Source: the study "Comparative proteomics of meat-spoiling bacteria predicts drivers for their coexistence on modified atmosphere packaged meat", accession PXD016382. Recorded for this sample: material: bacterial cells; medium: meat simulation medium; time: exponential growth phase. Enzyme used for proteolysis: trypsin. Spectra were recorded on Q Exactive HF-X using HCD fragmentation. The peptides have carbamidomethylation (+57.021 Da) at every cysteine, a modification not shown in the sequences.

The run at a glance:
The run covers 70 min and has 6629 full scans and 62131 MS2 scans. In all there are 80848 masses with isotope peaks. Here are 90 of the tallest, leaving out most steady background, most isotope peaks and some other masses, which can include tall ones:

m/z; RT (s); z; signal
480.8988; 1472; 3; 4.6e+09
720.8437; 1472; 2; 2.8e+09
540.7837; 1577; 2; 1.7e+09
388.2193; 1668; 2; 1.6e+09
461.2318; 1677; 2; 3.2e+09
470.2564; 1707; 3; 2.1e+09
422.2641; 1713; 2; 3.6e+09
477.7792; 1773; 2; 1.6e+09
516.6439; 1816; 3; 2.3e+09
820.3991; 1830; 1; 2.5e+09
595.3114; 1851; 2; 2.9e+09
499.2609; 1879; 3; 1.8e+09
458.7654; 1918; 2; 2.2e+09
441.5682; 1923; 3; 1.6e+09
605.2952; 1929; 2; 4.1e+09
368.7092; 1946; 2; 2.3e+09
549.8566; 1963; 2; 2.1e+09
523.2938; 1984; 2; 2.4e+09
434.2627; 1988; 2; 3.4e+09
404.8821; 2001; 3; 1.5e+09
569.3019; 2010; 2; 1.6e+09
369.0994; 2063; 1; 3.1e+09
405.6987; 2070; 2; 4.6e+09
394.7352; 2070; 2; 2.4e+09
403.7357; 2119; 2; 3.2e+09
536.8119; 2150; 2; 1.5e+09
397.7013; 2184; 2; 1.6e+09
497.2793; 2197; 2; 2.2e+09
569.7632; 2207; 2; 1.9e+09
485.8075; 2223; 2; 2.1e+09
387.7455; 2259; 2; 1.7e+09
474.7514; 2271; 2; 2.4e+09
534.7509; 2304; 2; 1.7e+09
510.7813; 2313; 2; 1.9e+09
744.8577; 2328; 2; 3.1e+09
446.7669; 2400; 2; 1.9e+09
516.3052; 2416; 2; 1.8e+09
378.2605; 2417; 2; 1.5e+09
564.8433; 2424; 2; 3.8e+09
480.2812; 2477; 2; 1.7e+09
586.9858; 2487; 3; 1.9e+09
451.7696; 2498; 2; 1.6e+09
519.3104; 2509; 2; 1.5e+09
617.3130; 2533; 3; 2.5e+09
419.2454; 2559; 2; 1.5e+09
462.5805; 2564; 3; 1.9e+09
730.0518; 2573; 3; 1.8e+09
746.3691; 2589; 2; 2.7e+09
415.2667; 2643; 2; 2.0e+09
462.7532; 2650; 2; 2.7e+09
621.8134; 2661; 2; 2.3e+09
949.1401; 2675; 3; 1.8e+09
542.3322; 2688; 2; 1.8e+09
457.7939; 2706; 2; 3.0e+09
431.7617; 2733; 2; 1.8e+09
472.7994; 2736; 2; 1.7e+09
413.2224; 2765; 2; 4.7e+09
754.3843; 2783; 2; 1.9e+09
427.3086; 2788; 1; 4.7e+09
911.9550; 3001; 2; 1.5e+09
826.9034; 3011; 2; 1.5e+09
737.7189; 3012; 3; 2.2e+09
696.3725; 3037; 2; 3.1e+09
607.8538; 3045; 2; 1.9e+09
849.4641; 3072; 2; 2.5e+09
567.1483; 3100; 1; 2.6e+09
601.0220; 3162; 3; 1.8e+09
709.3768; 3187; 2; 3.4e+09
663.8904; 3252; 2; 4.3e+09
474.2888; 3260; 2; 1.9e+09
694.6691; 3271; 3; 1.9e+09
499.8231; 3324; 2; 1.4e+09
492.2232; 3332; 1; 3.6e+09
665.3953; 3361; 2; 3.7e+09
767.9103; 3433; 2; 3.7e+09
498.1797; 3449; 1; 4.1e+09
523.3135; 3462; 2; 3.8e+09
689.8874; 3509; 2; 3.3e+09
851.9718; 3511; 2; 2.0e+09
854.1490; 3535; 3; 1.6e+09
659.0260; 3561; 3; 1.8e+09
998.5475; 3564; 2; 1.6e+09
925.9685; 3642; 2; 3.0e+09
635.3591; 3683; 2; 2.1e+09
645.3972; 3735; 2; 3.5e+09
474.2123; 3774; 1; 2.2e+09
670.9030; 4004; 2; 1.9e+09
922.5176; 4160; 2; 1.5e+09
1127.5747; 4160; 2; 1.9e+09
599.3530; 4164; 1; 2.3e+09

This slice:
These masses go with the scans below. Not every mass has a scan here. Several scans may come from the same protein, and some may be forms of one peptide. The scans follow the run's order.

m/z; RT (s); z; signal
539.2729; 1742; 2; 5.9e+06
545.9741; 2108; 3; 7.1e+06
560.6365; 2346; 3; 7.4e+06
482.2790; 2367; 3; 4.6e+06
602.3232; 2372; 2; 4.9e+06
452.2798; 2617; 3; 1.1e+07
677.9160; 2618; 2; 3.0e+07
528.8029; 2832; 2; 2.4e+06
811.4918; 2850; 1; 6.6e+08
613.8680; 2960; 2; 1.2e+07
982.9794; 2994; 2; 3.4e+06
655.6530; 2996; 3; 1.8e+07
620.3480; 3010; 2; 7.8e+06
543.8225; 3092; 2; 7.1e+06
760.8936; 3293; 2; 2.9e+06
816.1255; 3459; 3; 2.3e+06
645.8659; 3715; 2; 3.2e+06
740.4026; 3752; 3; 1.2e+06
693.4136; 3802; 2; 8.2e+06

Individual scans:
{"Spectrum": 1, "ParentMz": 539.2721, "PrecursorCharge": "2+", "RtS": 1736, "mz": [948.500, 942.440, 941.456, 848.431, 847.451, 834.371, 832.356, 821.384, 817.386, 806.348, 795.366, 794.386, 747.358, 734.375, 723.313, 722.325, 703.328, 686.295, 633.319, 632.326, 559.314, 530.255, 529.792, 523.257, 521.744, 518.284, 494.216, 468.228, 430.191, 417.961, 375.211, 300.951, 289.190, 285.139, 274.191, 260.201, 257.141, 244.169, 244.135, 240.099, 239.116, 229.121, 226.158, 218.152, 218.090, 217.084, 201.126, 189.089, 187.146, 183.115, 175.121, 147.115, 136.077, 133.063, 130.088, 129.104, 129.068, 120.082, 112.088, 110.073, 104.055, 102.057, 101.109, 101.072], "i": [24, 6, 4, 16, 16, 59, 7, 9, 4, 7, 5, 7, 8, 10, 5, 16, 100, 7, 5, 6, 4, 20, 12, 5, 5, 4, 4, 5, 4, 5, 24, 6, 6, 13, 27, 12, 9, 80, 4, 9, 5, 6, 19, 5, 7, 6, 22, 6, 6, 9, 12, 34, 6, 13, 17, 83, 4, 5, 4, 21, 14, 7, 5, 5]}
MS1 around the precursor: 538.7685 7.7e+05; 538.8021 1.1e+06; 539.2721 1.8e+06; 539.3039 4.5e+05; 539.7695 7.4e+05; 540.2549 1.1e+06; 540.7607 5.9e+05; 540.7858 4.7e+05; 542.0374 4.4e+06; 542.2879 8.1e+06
Hits:
  RVNSMDMPK: 0.60
Protein: Primosomal protein DnaI (dnaI, A0AAW9JTC8), if the peptide is right
Matched peaks:
ion	m/z
K immonium	101.109
M immonium	104.055
R-NH3 immonium	112.088
y1-H2O	129.104
y1-NH3	130.088
y1	147.115
y2-H2O	226.158
y2	244.169
y3	375.211
b6	703.328
b7	834.371
Apparently also in the isolation window: KTITDEEIK (2+, m/z 538.80): y2 260.201, b5 559.314, y5 633.319, y7 847.451, y8 948.500

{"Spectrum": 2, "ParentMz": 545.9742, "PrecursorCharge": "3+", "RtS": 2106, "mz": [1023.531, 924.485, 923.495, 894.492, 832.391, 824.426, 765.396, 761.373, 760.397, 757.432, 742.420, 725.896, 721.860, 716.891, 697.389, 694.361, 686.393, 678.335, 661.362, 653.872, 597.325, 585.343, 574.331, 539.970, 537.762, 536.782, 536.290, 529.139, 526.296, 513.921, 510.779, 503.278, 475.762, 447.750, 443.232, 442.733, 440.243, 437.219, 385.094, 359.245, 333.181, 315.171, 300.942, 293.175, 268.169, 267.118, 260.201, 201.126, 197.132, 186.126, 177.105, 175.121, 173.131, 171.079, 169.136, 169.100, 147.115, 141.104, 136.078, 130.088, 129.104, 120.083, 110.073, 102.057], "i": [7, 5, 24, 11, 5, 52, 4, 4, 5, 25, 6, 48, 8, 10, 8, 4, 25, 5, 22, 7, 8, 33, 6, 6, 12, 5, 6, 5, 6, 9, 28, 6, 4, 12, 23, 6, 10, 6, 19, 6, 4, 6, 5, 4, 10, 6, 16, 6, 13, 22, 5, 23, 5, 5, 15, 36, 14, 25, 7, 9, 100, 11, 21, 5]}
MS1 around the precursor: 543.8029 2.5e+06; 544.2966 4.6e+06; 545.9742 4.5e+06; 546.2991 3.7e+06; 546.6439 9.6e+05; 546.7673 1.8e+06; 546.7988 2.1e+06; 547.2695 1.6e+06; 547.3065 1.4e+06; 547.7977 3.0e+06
Hits:
  GKGSLGIEHATPEAIR: 0.99
Protein: Ribonuclease M5 (rnmV, A0AAW9JRD6)
Matched peaks:
ion	m/z
E immonium	102.057
H immonium	110.073
b2-NH3	169.100
y1	175.121
b2	186.126
y5++	293.175
int GSLG	315.171
y3	359.245
int GIEH	437.219
b9++	440.243
y8++	447.750
b10++	475.762
precursor-H2O+++	539.970
y5	585.343
y11++	597.325
y12++	653.872
y6	686.393
y13++	697.389
y14-H2O++	716.891
y14++	725.896
b8	742.420
y7	757.432
y8	894.492
y9	1023.531

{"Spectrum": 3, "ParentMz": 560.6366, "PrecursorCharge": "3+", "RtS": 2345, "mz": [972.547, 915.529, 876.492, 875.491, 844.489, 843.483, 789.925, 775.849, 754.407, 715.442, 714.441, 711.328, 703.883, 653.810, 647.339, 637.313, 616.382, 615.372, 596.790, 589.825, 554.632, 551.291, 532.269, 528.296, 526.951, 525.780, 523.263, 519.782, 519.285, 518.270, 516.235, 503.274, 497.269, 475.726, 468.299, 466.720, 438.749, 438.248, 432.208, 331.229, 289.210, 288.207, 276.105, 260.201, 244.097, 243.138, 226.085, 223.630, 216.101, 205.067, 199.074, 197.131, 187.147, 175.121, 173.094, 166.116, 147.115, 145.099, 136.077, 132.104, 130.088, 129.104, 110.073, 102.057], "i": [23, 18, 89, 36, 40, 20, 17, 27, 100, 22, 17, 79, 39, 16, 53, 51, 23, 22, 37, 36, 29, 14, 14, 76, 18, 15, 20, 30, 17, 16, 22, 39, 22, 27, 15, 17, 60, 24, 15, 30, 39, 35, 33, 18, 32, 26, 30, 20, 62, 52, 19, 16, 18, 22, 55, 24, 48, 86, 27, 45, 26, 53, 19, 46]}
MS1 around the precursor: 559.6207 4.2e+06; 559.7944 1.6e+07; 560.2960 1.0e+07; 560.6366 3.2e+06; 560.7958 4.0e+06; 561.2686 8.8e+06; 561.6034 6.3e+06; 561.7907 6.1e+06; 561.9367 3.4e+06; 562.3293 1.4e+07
Hits:
  TATLDKFQLTDDRR: 0.99
Protein: Primosomal protein DnaI (dnaI, A0AAW9JTC8)
Matched peaks:
ion	m/z
a2	145.099
y2++	166.116
b2	173.094
y1	175.121
y3++	223.630
y12+++	503.274
y8++	525.780
y13+++	526.951
precursor-H2O+++	554.632
y9++	589.825
y10++	647.339
y11++	703.883
y12++	754.407
y13++	789.925
Apparently also in the isolation window: M[+15.9949]GAEVFHALK (2+, m/z 559.79): y1 147.115, b2 205.067, y2 260.201, b3 276.105, y4 468.299, y5 615.372, y6 714.441, y7 843.483

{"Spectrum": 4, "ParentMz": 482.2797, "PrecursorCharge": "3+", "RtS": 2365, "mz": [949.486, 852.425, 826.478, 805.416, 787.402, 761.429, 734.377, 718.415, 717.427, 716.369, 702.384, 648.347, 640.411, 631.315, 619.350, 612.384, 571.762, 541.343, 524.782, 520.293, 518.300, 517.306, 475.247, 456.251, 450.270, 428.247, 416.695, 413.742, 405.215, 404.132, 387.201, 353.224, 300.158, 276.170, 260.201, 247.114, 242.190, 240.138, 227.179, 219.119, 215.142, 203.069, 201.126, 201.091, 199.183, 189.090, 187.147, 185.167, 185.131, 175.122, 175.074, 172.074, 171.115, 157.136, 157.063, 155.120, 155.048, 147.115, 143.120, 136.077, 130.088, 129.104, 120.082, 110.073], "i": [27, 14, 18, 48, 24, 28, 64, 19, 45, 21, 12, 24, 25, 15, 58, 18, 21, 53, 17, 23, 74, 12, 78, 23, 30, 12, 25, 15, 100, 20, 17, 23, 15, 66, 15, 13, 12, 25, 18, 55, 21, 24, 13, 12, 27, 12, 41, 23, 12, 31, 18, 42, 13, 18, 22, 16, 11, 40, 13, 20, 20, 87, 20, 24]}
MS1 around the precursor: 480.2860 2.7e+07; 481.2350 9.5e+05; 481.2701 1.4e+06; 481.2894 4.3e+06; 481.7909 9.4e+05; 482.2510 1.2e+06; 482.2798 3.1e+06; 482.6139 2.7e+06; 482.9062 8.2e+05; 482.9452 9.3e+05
Hits:
  IKEAVVADTLETR: 0.99
Protein: Ribonuclease M5 (rnmV, A0AAW9JRD6)
Matched peaks:
ion	m/z
y1	175.122
b2	242.190
y2	276.170
int EAV	300.158
b3-H2O	353.224
y3-H2O	387.201
y3	405.215
b8++	413.742
y4	518.300
b5	541.343
y5	619.350
b6	640.411
y6-H2O	716.369
y6	734.377
y7-H2O	787.402
y7	805.416
b8	826.478

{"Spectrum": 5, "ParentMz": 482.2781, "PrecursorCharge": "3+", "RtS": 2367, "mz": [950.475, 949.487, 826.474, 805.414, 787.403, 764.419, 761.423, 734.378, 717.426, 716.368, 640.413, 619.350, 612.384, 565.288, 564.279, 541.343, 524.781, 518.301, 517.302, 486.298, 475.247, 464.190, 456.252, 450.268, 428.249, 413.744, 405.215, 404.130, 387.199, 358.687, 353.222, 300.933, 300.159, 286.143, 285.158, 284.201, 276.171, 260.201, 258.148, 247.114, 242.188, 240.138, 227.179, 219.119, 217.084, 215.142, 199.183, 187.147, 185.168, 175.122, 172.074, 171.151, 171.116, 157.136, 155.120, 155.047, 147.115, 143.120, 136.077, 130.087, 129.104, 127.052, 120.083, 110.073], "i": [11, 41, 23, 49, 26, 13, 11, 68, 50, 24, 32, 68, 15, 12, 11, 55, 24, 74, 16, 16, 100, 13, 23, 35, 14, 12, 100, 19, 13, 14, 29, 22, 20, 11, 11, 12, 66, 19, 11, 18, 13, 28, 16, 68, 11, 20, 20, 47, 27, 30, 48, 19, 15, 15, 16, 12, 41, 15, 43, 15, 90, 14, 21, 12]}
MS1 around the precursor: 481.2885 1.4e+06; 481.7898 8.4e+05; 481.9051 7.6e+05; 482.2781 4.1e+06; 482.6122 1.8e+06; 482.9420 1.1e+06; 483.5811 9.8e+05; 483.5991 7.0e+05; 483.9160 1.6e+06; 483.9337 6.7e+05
Same precursor as scan 4 and at about the same time. The peaks in common include scan 4's b8++, y1, y2, y3, y4, y5, y6 and y7.
Hits:
  IKEAVVADTLETR: 0.99
Protein: Ribonuclease M5 (rnmV, A0AAW9JRD6)
Matched peaks:
ion	m/z
y1	175.122
b2	242.188
y2	276.171
int VAD	286.143
int EAV	300.159
b3-H2O	353.222
y6-H2O++	358.687
y3	405.215
b8++	413.744
y4	518.301
b5	541.343
y5	619.350
b6	640.413
y6-H2O	716.368
y6	734.378
y7-H2O	787.403
y7	805.414
b8	826.474

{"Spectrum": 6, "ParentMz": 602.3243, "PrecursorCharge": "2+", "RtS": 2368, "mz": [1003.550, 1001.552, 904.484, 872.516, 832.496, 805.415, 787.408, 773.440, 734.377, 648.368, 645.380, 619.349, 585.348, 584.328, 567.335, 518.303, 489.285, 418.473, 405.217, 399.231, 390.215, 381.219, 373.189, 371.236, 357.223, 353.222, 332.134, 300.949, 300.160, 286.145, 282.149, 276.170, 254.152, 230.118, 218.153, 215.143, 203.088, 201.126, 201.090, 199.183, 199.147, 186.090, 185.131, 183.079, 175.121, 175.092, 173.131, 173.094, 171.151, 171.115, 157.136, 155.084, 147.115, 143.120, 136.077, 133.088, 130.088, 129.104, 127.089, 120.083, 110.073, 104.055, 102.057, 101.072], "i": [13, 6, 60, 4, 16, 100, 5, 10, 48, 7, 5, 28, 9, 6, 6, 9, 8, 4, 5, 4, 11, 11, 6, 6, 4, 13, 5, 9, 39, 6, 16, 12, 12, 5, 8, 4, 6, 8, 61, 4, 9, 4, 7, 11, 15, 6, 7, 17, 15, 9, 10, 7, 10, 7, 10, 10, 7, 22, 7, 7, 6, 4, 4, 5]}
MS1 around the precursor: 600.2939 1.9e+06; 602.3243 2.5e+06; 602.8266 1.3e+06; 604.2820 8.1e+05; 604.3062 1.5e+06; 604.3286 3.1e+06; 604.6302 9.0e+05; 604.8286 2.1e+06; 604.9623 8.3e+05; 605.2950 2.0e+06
Compared with scan 5, the neutral mass is about 241.18 Da lighter. Shared peaks include scan 5's y1, y2, y3, y4, y5, y6 and y7. Moved by the same mass: that scan's b5 to 300.160 (b3 here), b6 to 399.231 (b4 here).
Hits:
  EAVVADTLETR: 0.99
Protein: Ribonuclease M5 (rnmV, A0AAW9JRD6)
Matched peaks:
ion	m/z
a1	102.057
int AV-CO	143.120
int AV	171.115
int VV-CO	171.151
a2	173.094
y1	175.121
b2-H2O	183.079
int VV	199.147
b2	201.090
int TL	215.143
y2	276.170
b3-H2O	282.149
int VAD	286.145
b3	300.160
a4	371.236
b4-H2O	381.219
b4	399.231
y3	405.217
y4	518.303
y5	619.349
y6	734.377
y7-H2O	787.408
y7	805.415
y8	904.484
y9	1003.550

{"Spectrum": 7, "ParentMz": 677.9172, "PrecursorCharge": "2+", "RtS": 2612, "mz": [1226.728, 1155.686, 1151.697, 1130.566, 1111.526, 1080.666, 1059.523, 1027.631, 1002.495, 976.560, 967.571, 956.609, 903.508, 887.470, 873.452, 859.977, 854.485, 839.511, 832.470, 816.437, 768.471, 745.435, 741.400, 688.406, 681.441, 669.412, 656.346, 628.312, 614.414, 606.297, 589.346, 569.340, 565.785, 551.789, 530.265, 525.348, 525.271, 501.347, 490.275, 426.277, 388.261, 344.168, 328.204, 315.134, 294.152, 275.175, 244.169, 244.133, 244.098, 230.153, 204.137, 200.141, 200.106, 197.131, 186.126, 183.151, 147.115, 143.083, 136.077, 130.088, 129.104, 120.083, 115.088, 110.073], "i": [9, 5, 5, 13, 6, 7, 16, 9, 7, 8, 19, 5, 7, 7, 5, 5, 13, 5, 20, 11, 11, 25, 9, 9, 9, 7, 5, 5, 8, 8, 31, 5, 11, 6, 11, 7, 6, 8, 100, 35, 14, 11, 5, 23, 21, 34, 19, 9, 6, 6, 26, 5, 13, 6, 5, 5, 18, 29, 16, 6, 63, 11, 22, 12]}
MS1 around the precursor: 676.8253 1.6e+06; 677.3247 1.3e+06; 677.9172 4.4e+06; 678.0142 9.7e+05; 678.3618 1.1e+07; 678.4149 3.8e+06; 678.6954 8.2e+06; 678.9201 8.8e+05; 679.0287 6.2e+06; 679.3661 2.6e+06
Hits:
  KAQANDIILIAGK: 0.99
Protein: UDP-N-acetylmuramoyl-L-alanyl-D-glutamate--2,6-diaminopimelate ligase (murE, A0AAW9JXV3)
Matched peaks:
ion	m/z
y1-H2O	129.104
y1-NH3	130.088
y1	147.115
y2-H2O	186.126
b2	200.141
y2	204.137
y3	275.175
b3	328.204
y4	388.261
y5	501.347
y11-H2O++	569.340
b6	628.312
b7	741.400
b8	854.485
b9	967.571
y10	1027.631
b10	1080.666
b11	1151.697
y11	1155.686
y12	1226.728

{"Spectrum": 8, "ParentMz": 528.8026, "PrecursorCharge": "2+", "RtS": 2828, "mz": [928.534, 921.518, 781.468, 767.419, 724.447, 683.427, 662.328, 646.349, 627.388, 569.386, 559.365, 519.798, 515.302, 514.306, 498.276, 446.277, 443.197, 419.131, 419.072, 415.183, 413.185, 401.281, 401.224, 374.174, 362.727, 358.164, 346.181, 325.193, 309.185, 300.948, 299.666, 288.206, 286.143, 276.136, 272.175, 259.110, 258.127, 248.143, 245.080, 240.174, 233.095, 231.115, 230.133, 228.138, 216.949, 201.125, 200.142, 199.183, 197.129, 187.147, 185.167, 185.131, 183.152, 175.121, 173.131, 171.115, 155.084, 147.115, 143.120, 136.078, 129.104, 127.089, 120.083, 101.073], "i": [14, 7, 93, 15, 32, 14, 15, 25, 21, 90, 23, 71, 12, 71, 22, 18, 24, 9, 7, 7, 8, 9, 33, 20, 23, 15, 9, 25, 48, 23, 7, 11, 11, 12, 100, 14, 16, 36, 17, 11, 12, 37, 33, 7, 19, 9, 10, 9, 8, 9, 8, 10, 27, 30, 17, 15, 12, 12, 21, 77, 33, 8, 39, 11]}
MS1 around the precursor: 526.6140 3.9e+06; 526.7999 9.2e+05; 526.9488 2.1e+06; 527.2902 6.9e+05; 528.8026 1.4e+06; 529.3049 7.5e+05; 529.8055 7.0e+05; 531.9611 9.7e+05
Hits:
  QFGPILEPR: 0.99
Protein: PTS sugar transporter subunit IIB (RAK27_08305, A0AAW9K4N9)
Matched peaks:
ion	m/z
a1	101.073
F immonium	120.083
y1	175.121
a2	248.143
b2-H2O	258.127
b2-NH3	259.110
y2	272.175
b2	276.136
y6++	362.727
y3	401.224
b4-NH3	413.185
y4	514.306
precursor-H2O++	519.798
y5	627.388
y6	724.447
b7-H2O	767.419
y7	781.468
y8	928.534

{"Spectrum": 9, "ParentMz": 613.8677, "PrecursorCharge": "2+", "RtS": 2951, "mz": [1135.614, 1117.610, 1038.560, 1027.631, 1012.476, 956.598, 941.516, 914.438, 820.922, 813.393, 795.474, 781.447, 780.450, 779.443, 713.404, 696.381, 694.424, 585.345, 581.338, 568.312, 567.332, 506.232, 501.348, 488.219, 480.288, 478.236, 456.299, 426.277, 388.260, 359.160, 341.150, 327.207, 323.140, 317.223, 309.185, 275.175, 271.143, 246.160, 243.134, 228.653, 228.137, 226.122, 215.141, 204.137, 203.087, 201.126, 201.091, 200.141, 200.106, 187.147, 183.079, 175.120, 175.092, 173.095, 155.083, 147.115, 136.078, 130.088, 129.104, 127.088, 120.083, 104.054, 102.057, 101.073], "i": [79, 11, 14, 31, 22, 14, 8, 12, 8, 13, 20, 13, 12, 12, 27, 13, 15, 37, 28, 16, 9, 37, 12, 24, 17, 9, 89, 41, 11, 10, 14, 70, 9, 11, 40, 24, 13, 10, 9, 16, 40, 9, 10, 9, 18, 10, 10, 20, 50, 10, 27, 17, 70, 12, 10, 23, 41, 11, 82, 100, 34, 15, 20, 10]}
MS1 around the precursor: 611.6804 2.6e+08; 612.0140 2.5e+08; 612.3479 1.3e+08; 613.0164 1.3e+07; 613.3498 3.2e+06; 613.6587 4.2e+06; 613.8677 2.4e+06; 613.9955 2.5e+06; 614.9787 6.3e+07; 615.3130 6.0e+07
Relative to scan 7, this peptide measures about 128.10 Da lighter. Recurring here: scan 7's y1, y2, y3, y4, y5 and y10. Moved by the same mass: scan 7's b3 to 200.106 (b2 here).
Hits:
  AQANDIILIAGK: 0.90
Protein: UDP-N-acetylmuramoyl-L-alanyl-D-glutamate--2,6-diaminopimelate ligase (murE, A0AAW9JXV3)
Matched peaks:
ion	m/z
Q immonium	101.073
y1-H2O	129.104
y1-NH3	130.088
y1	147.115
b2-NH3	183.079
b2	200.106
y2	204.137
b3	271.143
y3	275.175
y4	388.260
y5	501.348
y9	956.598
y10	1027.631

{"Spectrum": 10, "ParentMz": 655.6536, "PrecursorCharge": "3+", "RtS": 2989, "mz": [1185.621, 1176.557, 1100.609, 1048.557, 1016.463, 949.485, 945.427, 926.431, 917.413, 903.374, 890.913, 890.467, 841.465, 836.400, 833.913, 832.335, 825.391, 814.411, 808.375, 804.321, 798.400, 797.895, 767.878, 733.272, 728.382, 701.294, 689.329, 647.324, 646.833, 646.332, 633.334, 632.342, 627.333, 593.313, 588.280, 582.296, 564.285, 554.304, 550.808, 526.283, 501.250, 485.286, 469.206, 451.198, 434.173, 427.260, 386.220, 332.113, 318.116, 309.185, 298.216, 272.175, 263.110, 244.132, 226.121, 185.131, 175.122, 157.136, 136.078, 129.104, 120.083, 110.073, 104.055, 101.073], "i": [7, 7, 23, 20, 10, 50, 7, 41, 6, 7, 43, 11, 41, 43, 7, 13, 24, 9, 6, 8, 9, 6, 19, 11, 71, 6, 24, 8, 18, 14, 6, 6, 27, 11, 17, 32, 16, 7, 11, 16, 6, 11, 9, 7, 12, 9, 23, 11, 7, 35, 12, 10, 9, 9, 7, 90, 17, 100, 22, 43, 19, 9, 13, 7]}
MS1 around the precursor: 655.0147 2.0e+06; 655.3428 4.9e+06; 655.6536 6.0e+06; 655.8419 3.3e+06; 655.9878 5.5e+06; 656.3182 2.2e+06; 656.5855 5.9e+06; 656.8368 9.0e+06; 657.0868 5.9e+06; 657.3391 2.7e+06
Hits:
  IAMDYADHVIFTSDNPR: 0.99
Protein: UDP-N-acetylmuramoyl-L-alanyl-D-glutamate--2,6-diaminopimelate ligase (murE, A0AAW9JXV3)
Matched peaks:
ion	m/z
M immonium	104.055
H immonium	110.073
F immonium	120.083
Y immonium	136.078
a2	157.136
y1	175.122
b2	185.131
y2	272.175
int AMD	318.116
y3	386.220
y4	501.250
y5	588.280
y10++	593.313
y6	689.329
y13++	767.878
y14++	825.391
y7	836.400
y15++	890.913
y16++	926.431
y8	949.485
b9	1016.463
y9	1048.557
y10	1185.621

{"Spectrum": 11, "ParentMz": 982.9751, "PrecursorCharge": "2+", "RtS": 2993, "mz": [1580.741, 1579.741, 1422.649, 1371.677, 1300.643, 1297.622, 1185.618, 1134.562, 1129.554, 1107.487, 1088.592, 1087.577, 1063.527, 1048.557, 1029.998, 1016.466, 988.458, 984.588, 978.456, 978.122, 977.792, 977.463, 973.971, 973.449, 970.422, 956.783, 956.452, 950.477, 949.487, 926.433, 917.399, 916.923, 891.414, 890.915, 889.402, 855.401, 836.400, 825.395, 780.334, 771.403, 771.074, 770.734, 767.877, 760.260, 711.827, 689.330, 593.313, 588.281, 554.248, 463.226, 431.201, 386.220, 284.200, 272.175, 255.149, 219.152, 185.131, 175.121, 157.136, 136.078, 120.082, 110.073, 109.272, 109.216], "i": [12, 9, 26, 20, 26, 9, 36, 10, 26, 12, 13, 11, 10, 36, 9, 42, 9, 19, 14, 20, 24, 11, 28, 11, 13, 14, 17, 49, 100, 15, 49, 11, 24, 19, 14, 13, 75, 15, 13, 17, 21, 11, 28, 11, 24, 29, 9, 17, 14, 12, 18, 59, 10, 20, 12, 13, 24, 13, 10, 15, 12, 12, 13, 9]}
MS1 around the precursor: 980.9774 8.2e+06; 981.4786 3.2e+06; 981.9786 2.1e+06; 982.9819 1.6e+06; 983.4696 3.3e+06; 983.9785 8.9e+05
The same neutral mass as scan 10, in a different charge state and at about the same time. Recurring here: that scan's y8, y9, y10, y10++, y13++, y14++, y15++ and y16++.
Hits:
  IAMDYADHVIFTSDNPR: 0.99
Protein: UDP-N-acetylmuramoyl-L-alanyl-D-glutamate--2,6-diaminopimelate ligase (murE, A0AAW9JXV3)
Matched peaks:
ion	m/z
H immonium	110.073
F immonium	120.082
Y immonium	136.078
a2	157.136
y1	175.121
b2	185.131
y2-NH3	255.149
y2	272.175
y3	386.220
b4	431.201
y5	588.281
y10++	593.313
y6	689.330
y13++	767.877
b7	780.334
y14++	825.395
y7	836.400
a8	889.402
y15++	890.915
y15++ isotope	891.414
b8	917.399
y16++	926.433
y8	949.487
precursor-H2O++	973.971
b9	1016.466
y9	1048.557
b10	1129.554
y10	1185.618
y11	1300.643
y12	1371.677
b14	1579.741
b14 isotope	1580.741

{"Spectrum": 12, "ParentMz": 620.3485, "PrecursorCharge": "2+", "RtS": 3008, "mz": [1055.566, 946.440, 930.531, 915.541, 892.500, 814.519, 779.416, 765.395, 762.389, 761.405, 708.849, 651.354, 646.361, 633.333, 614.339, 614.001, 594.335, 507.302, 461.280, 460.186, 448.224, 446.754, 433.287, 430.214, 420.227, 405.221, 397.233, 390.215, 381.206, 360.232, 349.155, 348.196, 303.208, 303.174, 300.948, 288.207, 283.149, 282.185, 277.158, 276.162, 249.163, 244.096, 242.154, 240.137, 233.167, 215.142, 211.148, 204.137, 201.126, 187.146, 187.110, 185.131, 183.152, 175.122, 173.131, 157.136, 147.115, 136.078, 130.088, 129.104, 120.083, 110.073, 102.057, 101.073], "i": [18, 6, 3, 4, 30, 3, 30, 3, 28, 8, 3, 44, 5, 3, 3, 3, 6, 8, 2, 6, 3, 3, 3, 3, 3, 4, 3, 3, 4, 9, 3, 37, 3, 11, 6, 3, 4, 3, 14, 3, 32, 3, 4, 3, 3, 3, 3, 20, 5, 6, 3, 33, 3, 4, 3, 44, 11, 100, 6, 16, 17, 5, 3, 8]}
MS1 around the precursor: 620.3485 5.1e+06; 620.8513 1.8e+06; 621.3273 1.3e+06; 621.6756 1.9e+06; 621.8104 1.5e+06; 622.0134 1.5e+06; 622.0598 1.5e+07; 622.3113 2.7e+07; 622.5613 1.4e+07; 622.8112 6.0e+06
Hits:
  ALYLQGSFGVGK: 0.99
Protein: Primosomal protein DnaI (dnaI, A0AAW9JTC8)
Matched peaks:
ion	m/z
Q immonium	101.073
F immonium	120.083
y1-H2O	129.104
y1-NH3	130.088
Y immonium	136.078
y1	147.115
a2	157.136
b2	185.131
y2-NH3	187.110
y2	204.137
int LQ	242.154
int LY-CO	249.163
int LY	277.158
y3	303.208
b3	348.196
int GSFG	349.155
y4	360.232
y8-H2O++	381.206
y8++	390.215
int YLQ	405.221
a4	433.287
y9++	446.754
b4	461.280
y5	507.302
y6	594.335
b6	646.361
y7	651.354
y8-H2O	761.405
y8-NH3	762.389
y8	779.416
y9	892.500
y10	1055.566

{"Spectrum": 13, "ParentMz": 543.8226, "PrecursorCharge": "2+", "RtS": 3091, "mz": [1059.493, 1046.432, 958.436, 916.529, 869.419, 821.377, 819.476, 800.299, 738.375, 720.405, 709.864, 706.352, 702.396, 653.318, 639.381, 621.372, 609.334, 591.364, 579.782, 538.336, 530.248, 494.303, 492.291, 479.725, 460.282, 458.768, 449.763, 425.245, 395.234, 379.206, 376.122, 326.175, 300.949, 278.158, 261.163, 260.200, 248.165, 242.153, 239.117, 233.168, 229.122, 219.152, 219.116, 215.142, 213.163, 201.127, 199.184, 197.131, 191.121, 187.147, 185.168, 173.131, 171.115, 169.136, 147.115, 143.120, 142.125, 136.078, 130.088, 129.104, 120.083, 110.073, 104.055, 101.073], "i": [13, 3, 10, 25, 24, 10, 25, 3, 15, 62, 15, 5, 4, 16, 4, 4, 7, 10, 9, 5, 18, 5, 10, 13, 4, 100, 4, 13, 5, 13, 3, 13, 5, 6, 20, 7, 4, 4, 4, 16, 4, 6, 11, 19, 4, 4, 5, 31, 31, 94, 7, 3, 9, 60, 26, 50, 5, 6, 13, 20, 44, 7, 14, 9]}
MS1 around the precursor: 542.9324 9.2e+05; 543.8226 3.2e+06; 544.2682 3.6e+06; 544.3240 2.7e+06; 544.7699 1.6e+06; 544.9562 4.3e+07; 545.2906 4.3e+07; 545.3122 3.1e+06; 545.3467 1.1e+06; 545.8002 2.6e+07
Hits:
  GIPVEVITMK: 0.99
Protein: PTS sugar transporter subunit IIB (RAK27_08305, A0AAW9K4N9)
Matched peaks:
ion	m/z
M immonium	104.055
y1-H2O	129.104
y1-NH3	130.088
a2	143.120
y1	147.115
b2	171.115
y2	278.158
int PVE	326.175
y3	379.206
int PVEV	425.245
y8-H2O++	449.763
y8++	458.768
y4	492.291
y5	591.364
int PVEVIT	639.381
y6-H2O	702.396
y6	720.405
y7	819.476
y8	916.529

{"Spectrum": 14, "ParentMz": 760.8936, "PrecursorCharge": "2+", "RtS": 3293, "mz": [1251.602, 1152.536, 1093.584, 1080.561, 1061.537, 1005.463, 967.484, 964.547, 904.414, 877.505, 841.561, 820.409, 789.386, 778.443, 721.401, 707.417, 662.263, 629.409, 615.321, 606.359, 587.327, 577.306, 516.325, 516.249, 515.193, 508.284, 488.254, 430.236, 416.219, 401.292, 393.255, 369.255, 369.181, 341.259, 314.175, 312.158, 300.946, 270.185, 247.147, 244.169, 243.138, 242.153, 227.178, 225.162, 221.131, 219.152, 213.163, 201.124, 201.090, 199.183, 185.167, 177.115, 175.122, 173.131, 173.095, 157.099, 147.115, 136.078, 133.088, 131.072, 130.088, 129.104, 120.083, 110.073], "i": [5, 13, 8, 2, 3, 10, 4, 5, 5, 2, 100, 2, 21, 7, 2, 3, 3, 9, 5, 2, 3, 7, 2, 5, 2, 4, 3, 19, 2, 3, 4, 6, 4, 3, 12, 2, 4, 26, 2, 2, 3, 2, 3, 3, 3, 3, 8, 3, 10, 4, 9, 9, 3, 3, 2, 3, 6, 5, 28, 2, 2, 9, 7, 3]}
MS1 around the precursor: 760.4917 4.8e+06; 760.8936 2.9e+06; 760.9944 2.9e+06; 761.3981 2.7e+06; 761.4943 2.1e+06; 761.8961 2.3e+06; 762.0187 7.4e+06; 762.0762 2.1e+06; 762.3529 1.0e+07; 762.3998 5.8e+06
Hits:
  GVIVFTDPDFPGEK: 0.99
Protein: Ribonuclease M5 (rnmV, A0AAW9JRD6)
Matched peaks:
ion	m/z
F immonium	120.083
a2	129.104
y1-NH3	130.088
y1	147.115
b2	157.099
b3	270.185
a4	341.259
b4	369.255
y4	430.236
b5	516.325
y5	577.306
y7	789.386
y8	904.414
y9	1005.463
y10	1152.536
y11	1251.602
Apparently also in the isolation window: AELIESVATSTGLTK (2+, m/z 760.43): b2 201.090, b3 314.175, y8 778.443, y9 877.505, y10 964.547, y11 1093.584

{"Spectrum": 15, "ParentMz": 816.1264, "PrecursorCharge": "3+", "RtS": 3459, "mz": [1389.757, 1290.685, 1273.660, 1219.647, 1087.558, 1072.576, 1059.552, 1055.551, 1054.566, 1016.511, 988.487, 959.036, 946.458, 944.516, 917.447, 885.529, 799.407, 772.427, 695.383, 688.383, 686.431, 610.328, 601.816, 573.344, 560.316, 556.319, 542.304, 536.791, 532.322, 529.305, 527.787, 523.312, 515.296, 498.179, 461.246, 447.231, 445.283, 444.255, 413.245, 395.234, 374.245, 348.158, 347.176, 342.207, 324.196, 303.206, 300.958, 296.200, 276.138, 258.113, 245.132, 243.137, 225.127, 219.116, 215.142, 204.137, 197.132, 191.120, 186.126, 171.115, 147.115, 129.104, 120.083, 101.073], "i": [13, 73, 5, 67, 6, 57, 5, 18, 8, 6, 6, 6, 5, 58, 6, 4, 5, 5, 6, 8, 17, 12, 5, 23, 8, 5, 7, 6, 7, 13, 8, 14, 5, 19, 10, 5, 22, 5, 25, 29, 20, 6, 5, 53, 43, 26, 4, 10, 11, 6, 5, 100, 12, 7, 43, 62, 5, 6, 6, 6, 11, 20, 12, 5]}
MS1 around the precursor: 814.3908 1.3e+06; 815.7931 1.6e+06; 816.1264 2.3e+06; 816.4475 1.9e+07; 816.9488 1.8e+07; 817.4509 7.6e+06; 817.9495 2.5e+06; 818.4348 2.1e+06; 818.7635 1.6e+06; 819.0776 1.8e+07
Hits:
  KLTSQYEQLIQEVLKDPDVAK via the M+1 peak: 0.35
Protein: Primosomal protein DnaI (dnaI, A0AAW9JTC8), if the peptide is right
Matched peaks:
ion	m/z
Q immonium	101.073
y1-H2O	129.104
y1	147.115
b4-NH3	413.245
y5	529.305
y7	772.427
y8	885.529
y16++	944.516
b16++	959.036

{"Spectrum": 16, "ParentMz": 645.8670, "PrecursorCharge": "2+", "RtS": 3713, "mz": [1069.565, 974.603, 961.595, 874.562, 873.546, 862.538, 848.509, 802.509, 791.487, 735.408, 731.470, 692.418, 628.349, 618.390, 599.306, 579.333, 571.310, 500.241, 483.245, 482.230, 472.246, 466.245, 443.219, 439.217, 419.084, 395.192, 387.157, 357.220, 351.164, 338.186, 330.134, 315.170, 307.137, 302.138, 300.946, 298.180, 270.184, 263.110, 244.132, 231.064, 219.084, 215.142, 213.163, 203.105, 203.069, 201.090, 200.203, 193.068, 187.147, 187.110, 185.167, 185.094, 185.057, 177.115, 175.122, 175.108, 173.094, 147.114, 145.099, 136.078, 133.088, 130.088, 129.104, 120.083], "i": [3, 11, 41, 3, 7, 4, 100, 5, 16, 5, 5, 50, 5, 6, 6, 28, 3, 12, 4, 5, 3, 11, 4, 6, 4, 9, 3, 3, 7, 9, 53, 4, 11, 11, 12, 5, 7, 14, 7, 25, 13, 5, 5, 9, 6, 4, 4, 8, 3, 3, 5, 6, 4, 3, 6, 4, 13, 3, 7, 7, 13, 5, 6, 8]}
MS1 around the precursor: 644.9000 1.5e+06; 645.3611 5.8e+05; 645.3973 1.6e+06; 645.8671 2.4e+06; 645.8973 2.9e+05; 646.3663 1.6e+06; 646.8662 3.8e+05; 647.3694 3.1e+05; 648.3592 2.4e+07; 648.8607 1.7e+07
Hits:
  DDVLGVILQYR: 0.99
Protein: Primosomal protein DnaI (dnaI, A0AAW9JTC8)
Matched peaks:
ion	m/z
Y immonium	136.078
y1	175.122
int VL-CO	185.167
a2	203.069
int VL	213.163
b2	231.064
int VLG	270.184
a3	302.138
b3	330.134
y2	338.186
b4	443.219
y3	466.245
a5	472.246
b5-H2O	482.230
b5	500.241
y4	579.333
b6	599.306
y5	692.418
y6	791.487
y7	848.509
y8	961.595
Apparently also in the isolation window: TTLTAAIATVLSK (2+, m/z 645.40): y1 147.114, b2 203.105, y6 618.390, y7 731.470, y8 802.509, y9 873.546, y10 974.603

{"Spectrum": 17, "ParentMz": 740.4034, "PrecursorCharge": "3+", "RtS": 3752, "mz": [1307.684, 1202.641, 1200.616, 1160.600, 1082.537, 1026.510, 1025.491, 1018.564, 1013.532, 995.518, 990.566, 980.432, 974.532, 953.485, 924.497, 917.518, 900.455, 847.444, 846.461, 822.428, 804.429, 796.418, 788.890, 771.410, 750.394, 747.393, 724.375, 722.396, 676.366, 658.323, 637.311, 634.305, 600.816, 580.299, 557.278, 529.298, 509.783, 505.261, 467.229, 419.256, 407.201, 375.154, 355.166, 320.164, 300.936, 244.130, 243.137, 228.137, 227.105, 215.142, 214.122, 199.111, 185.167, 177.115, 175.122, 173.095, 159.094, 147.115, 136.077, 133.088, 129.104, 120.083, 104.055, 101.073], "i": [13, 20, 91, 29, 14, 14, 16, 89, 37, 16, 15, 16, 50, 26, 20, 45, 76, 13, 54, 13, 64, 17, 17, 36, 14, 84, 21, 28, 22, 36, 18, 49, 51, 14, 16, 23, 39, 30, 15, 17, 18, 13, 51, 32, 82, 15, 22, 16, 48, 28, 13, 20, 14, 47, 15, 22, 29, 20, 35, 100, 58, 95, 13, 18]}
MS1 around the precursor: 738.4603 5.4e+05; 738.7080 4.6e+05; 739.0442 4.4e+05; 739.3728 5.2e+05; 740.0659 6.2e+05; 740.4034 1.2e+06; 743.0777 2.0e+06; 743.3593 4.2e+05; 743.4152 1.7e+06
Hits:
  RLQMFQITPEQVIEAMQR via the M+1 peak: 0.99
Protein: Ribonuclease M5 (rnmV, A0AAW9JRD6)
Matched peaks:
ion	m/z
Q immonium	101.073
M immonium	104.055
F immonium	120.083
y1	175.122
int PEQ	355.166
y4	505.261
b8++	509.783
b4	529.298
y10++	600.816
y5	634.305
b5	676.366
y6	747.393
b6	804.429
y7	846.461
b7	917.518
y8	974.532
a8	990.566
b17-H2O++	1013.532
b8	1018.564
y10	1200.616

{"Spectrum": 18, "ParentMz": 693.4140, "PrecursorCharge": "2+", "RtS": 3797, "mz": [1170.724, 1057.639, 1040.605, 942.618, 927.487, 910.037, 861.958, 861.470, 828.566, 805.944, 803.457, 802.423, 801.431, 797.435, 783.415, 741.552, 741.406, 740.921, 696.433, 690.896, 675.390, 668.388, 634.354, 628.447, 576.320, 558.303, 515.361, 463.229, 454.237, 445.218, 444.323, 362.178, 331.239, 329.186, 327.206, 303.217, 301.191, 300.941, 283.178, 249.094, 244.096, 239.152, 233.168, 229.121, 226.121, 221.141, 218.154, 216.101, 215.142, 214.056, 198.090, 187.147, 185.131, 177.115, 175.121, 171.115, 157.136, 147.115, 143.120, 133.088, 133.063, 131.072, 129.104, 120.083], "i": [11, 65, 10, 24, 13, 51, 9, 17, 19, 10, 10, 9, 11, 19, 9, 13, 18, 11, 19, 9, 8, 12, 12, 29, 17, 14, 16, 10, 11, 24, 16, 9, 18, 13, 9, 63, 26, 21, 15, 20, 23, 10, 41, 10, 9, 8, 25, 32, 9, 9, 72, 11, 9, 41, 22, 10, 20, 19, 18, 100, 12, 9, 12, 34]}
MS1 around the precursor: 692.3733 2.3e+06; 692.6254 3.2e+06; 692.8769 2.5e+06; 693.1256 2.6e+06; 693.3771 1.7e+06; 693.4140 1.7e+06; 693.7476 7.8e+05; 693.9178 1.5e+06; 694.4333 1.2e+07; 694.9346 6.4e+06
Hits:
  GSAIDNSILALIAK: 0.99
Protein: Ribonuclease M5 (rnmV, A0AAW9JRD6)
Matched peaks:
ion	m/z
y1-H2O	129.104
y1	147.115
b3-H2O	198.090
b3	216.101
y2	218.154
a4	301.191
b4	329.186
y3	331.239
y4	444.323
y5	515.361
y6	628.447
y8	828.566
y9	942.618
y10-NH3	1040.605
y10	1057.639
y11	1170.724
Apparently also in the isolation window: TM[+15.9949]ITLPAGIDQETLDQIIEHLDKR (4+, m/z 692.37): y1 175.121, b2 249.094, y2 303.217, b3 362.178, b4 463.229, y5 668.388, y6 797.435, b8 801.431

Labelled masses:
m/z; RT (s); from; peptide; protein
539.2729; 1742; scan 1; RVNSMDMPK (uncertain); dnaI, if the peptide is right
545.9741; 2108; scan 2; GKGSLGIEHATPEAIR; rnmV
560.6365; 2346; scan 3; TATLDKFQLTDDRR; dnaI
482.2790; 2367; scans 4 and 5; IKEAVVADTLETR; rnmV
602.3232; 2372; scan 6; EAVVADTLETR; rnmV
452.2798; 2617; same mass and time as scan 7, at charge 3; KAQANDIILIAGK; murE
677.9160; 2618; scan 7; KAQANDIILIAGK; murE
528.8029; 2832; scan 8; QFGPILEPR; PTS sugar transporter subunit IIB (A0AAW9K4N9)
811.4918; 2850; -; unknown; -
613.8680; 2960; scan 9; AQANDIILIAGK; murE
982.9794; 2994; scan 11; IAMDYADHVIFTSDNPR; murE
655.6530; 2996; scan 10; IAMDYADHVIFTSDNPR; murE
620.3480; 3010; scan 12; ALYLQGSFGVGK; dnaI
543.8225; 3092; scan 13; GIPVEVITMK; PTS sugar transporter subunit IIB (A0AAW9K4N9)
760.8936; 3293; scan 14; GVIVFTDPDFPGEK; rnmV
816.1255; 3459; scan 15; KLTSQYEQLIQEVLKDPDVAK via the M+1 peak (only a guess); dnaI, if the peptide is right
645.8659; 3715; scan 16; DDVLGVILQYR; dnaI
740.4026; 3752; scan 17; RLQMFQITPEQVIEAMQR via the M+1 peak; rnmV
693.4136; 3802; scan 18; GSAIDNSILALIAK; rnmV

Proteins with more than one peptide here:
- Scans 2, 4, 5, 6, 14, 17 and 18: 6 peptides of Ribonuclease M5 (rnmV, A0AAW9JRD6). These scans cover residues 19-45, 51-64, 90-105 and 162-179 of its 188 residues.
- Scans 3, 12 and 16: 3 peptides of Primosomal protein DnaI (dnaI, A0AAW9JTC8). These scans cover residues 123-136, 159-170 and 238-248 of its 308 residues. Scans 1 and 15 may belong here too.
- Scans 7, 9, 10 and 11: 3 peptides of UDP-N-acetylmuramoyl-L-alanyl-D-glutamate--2,6-diaminopimelate ligase (murE, A0AAW9JXV3). These scans cover residues 396-412 and 449-461 of its 491 residues.
- Scans 8 and 13: 2 peptides of PTS sugar transporter subunit IIB (RAK27_08305, A0AAW9K4N9). These scans cover residues 68-86 of its 108 residues.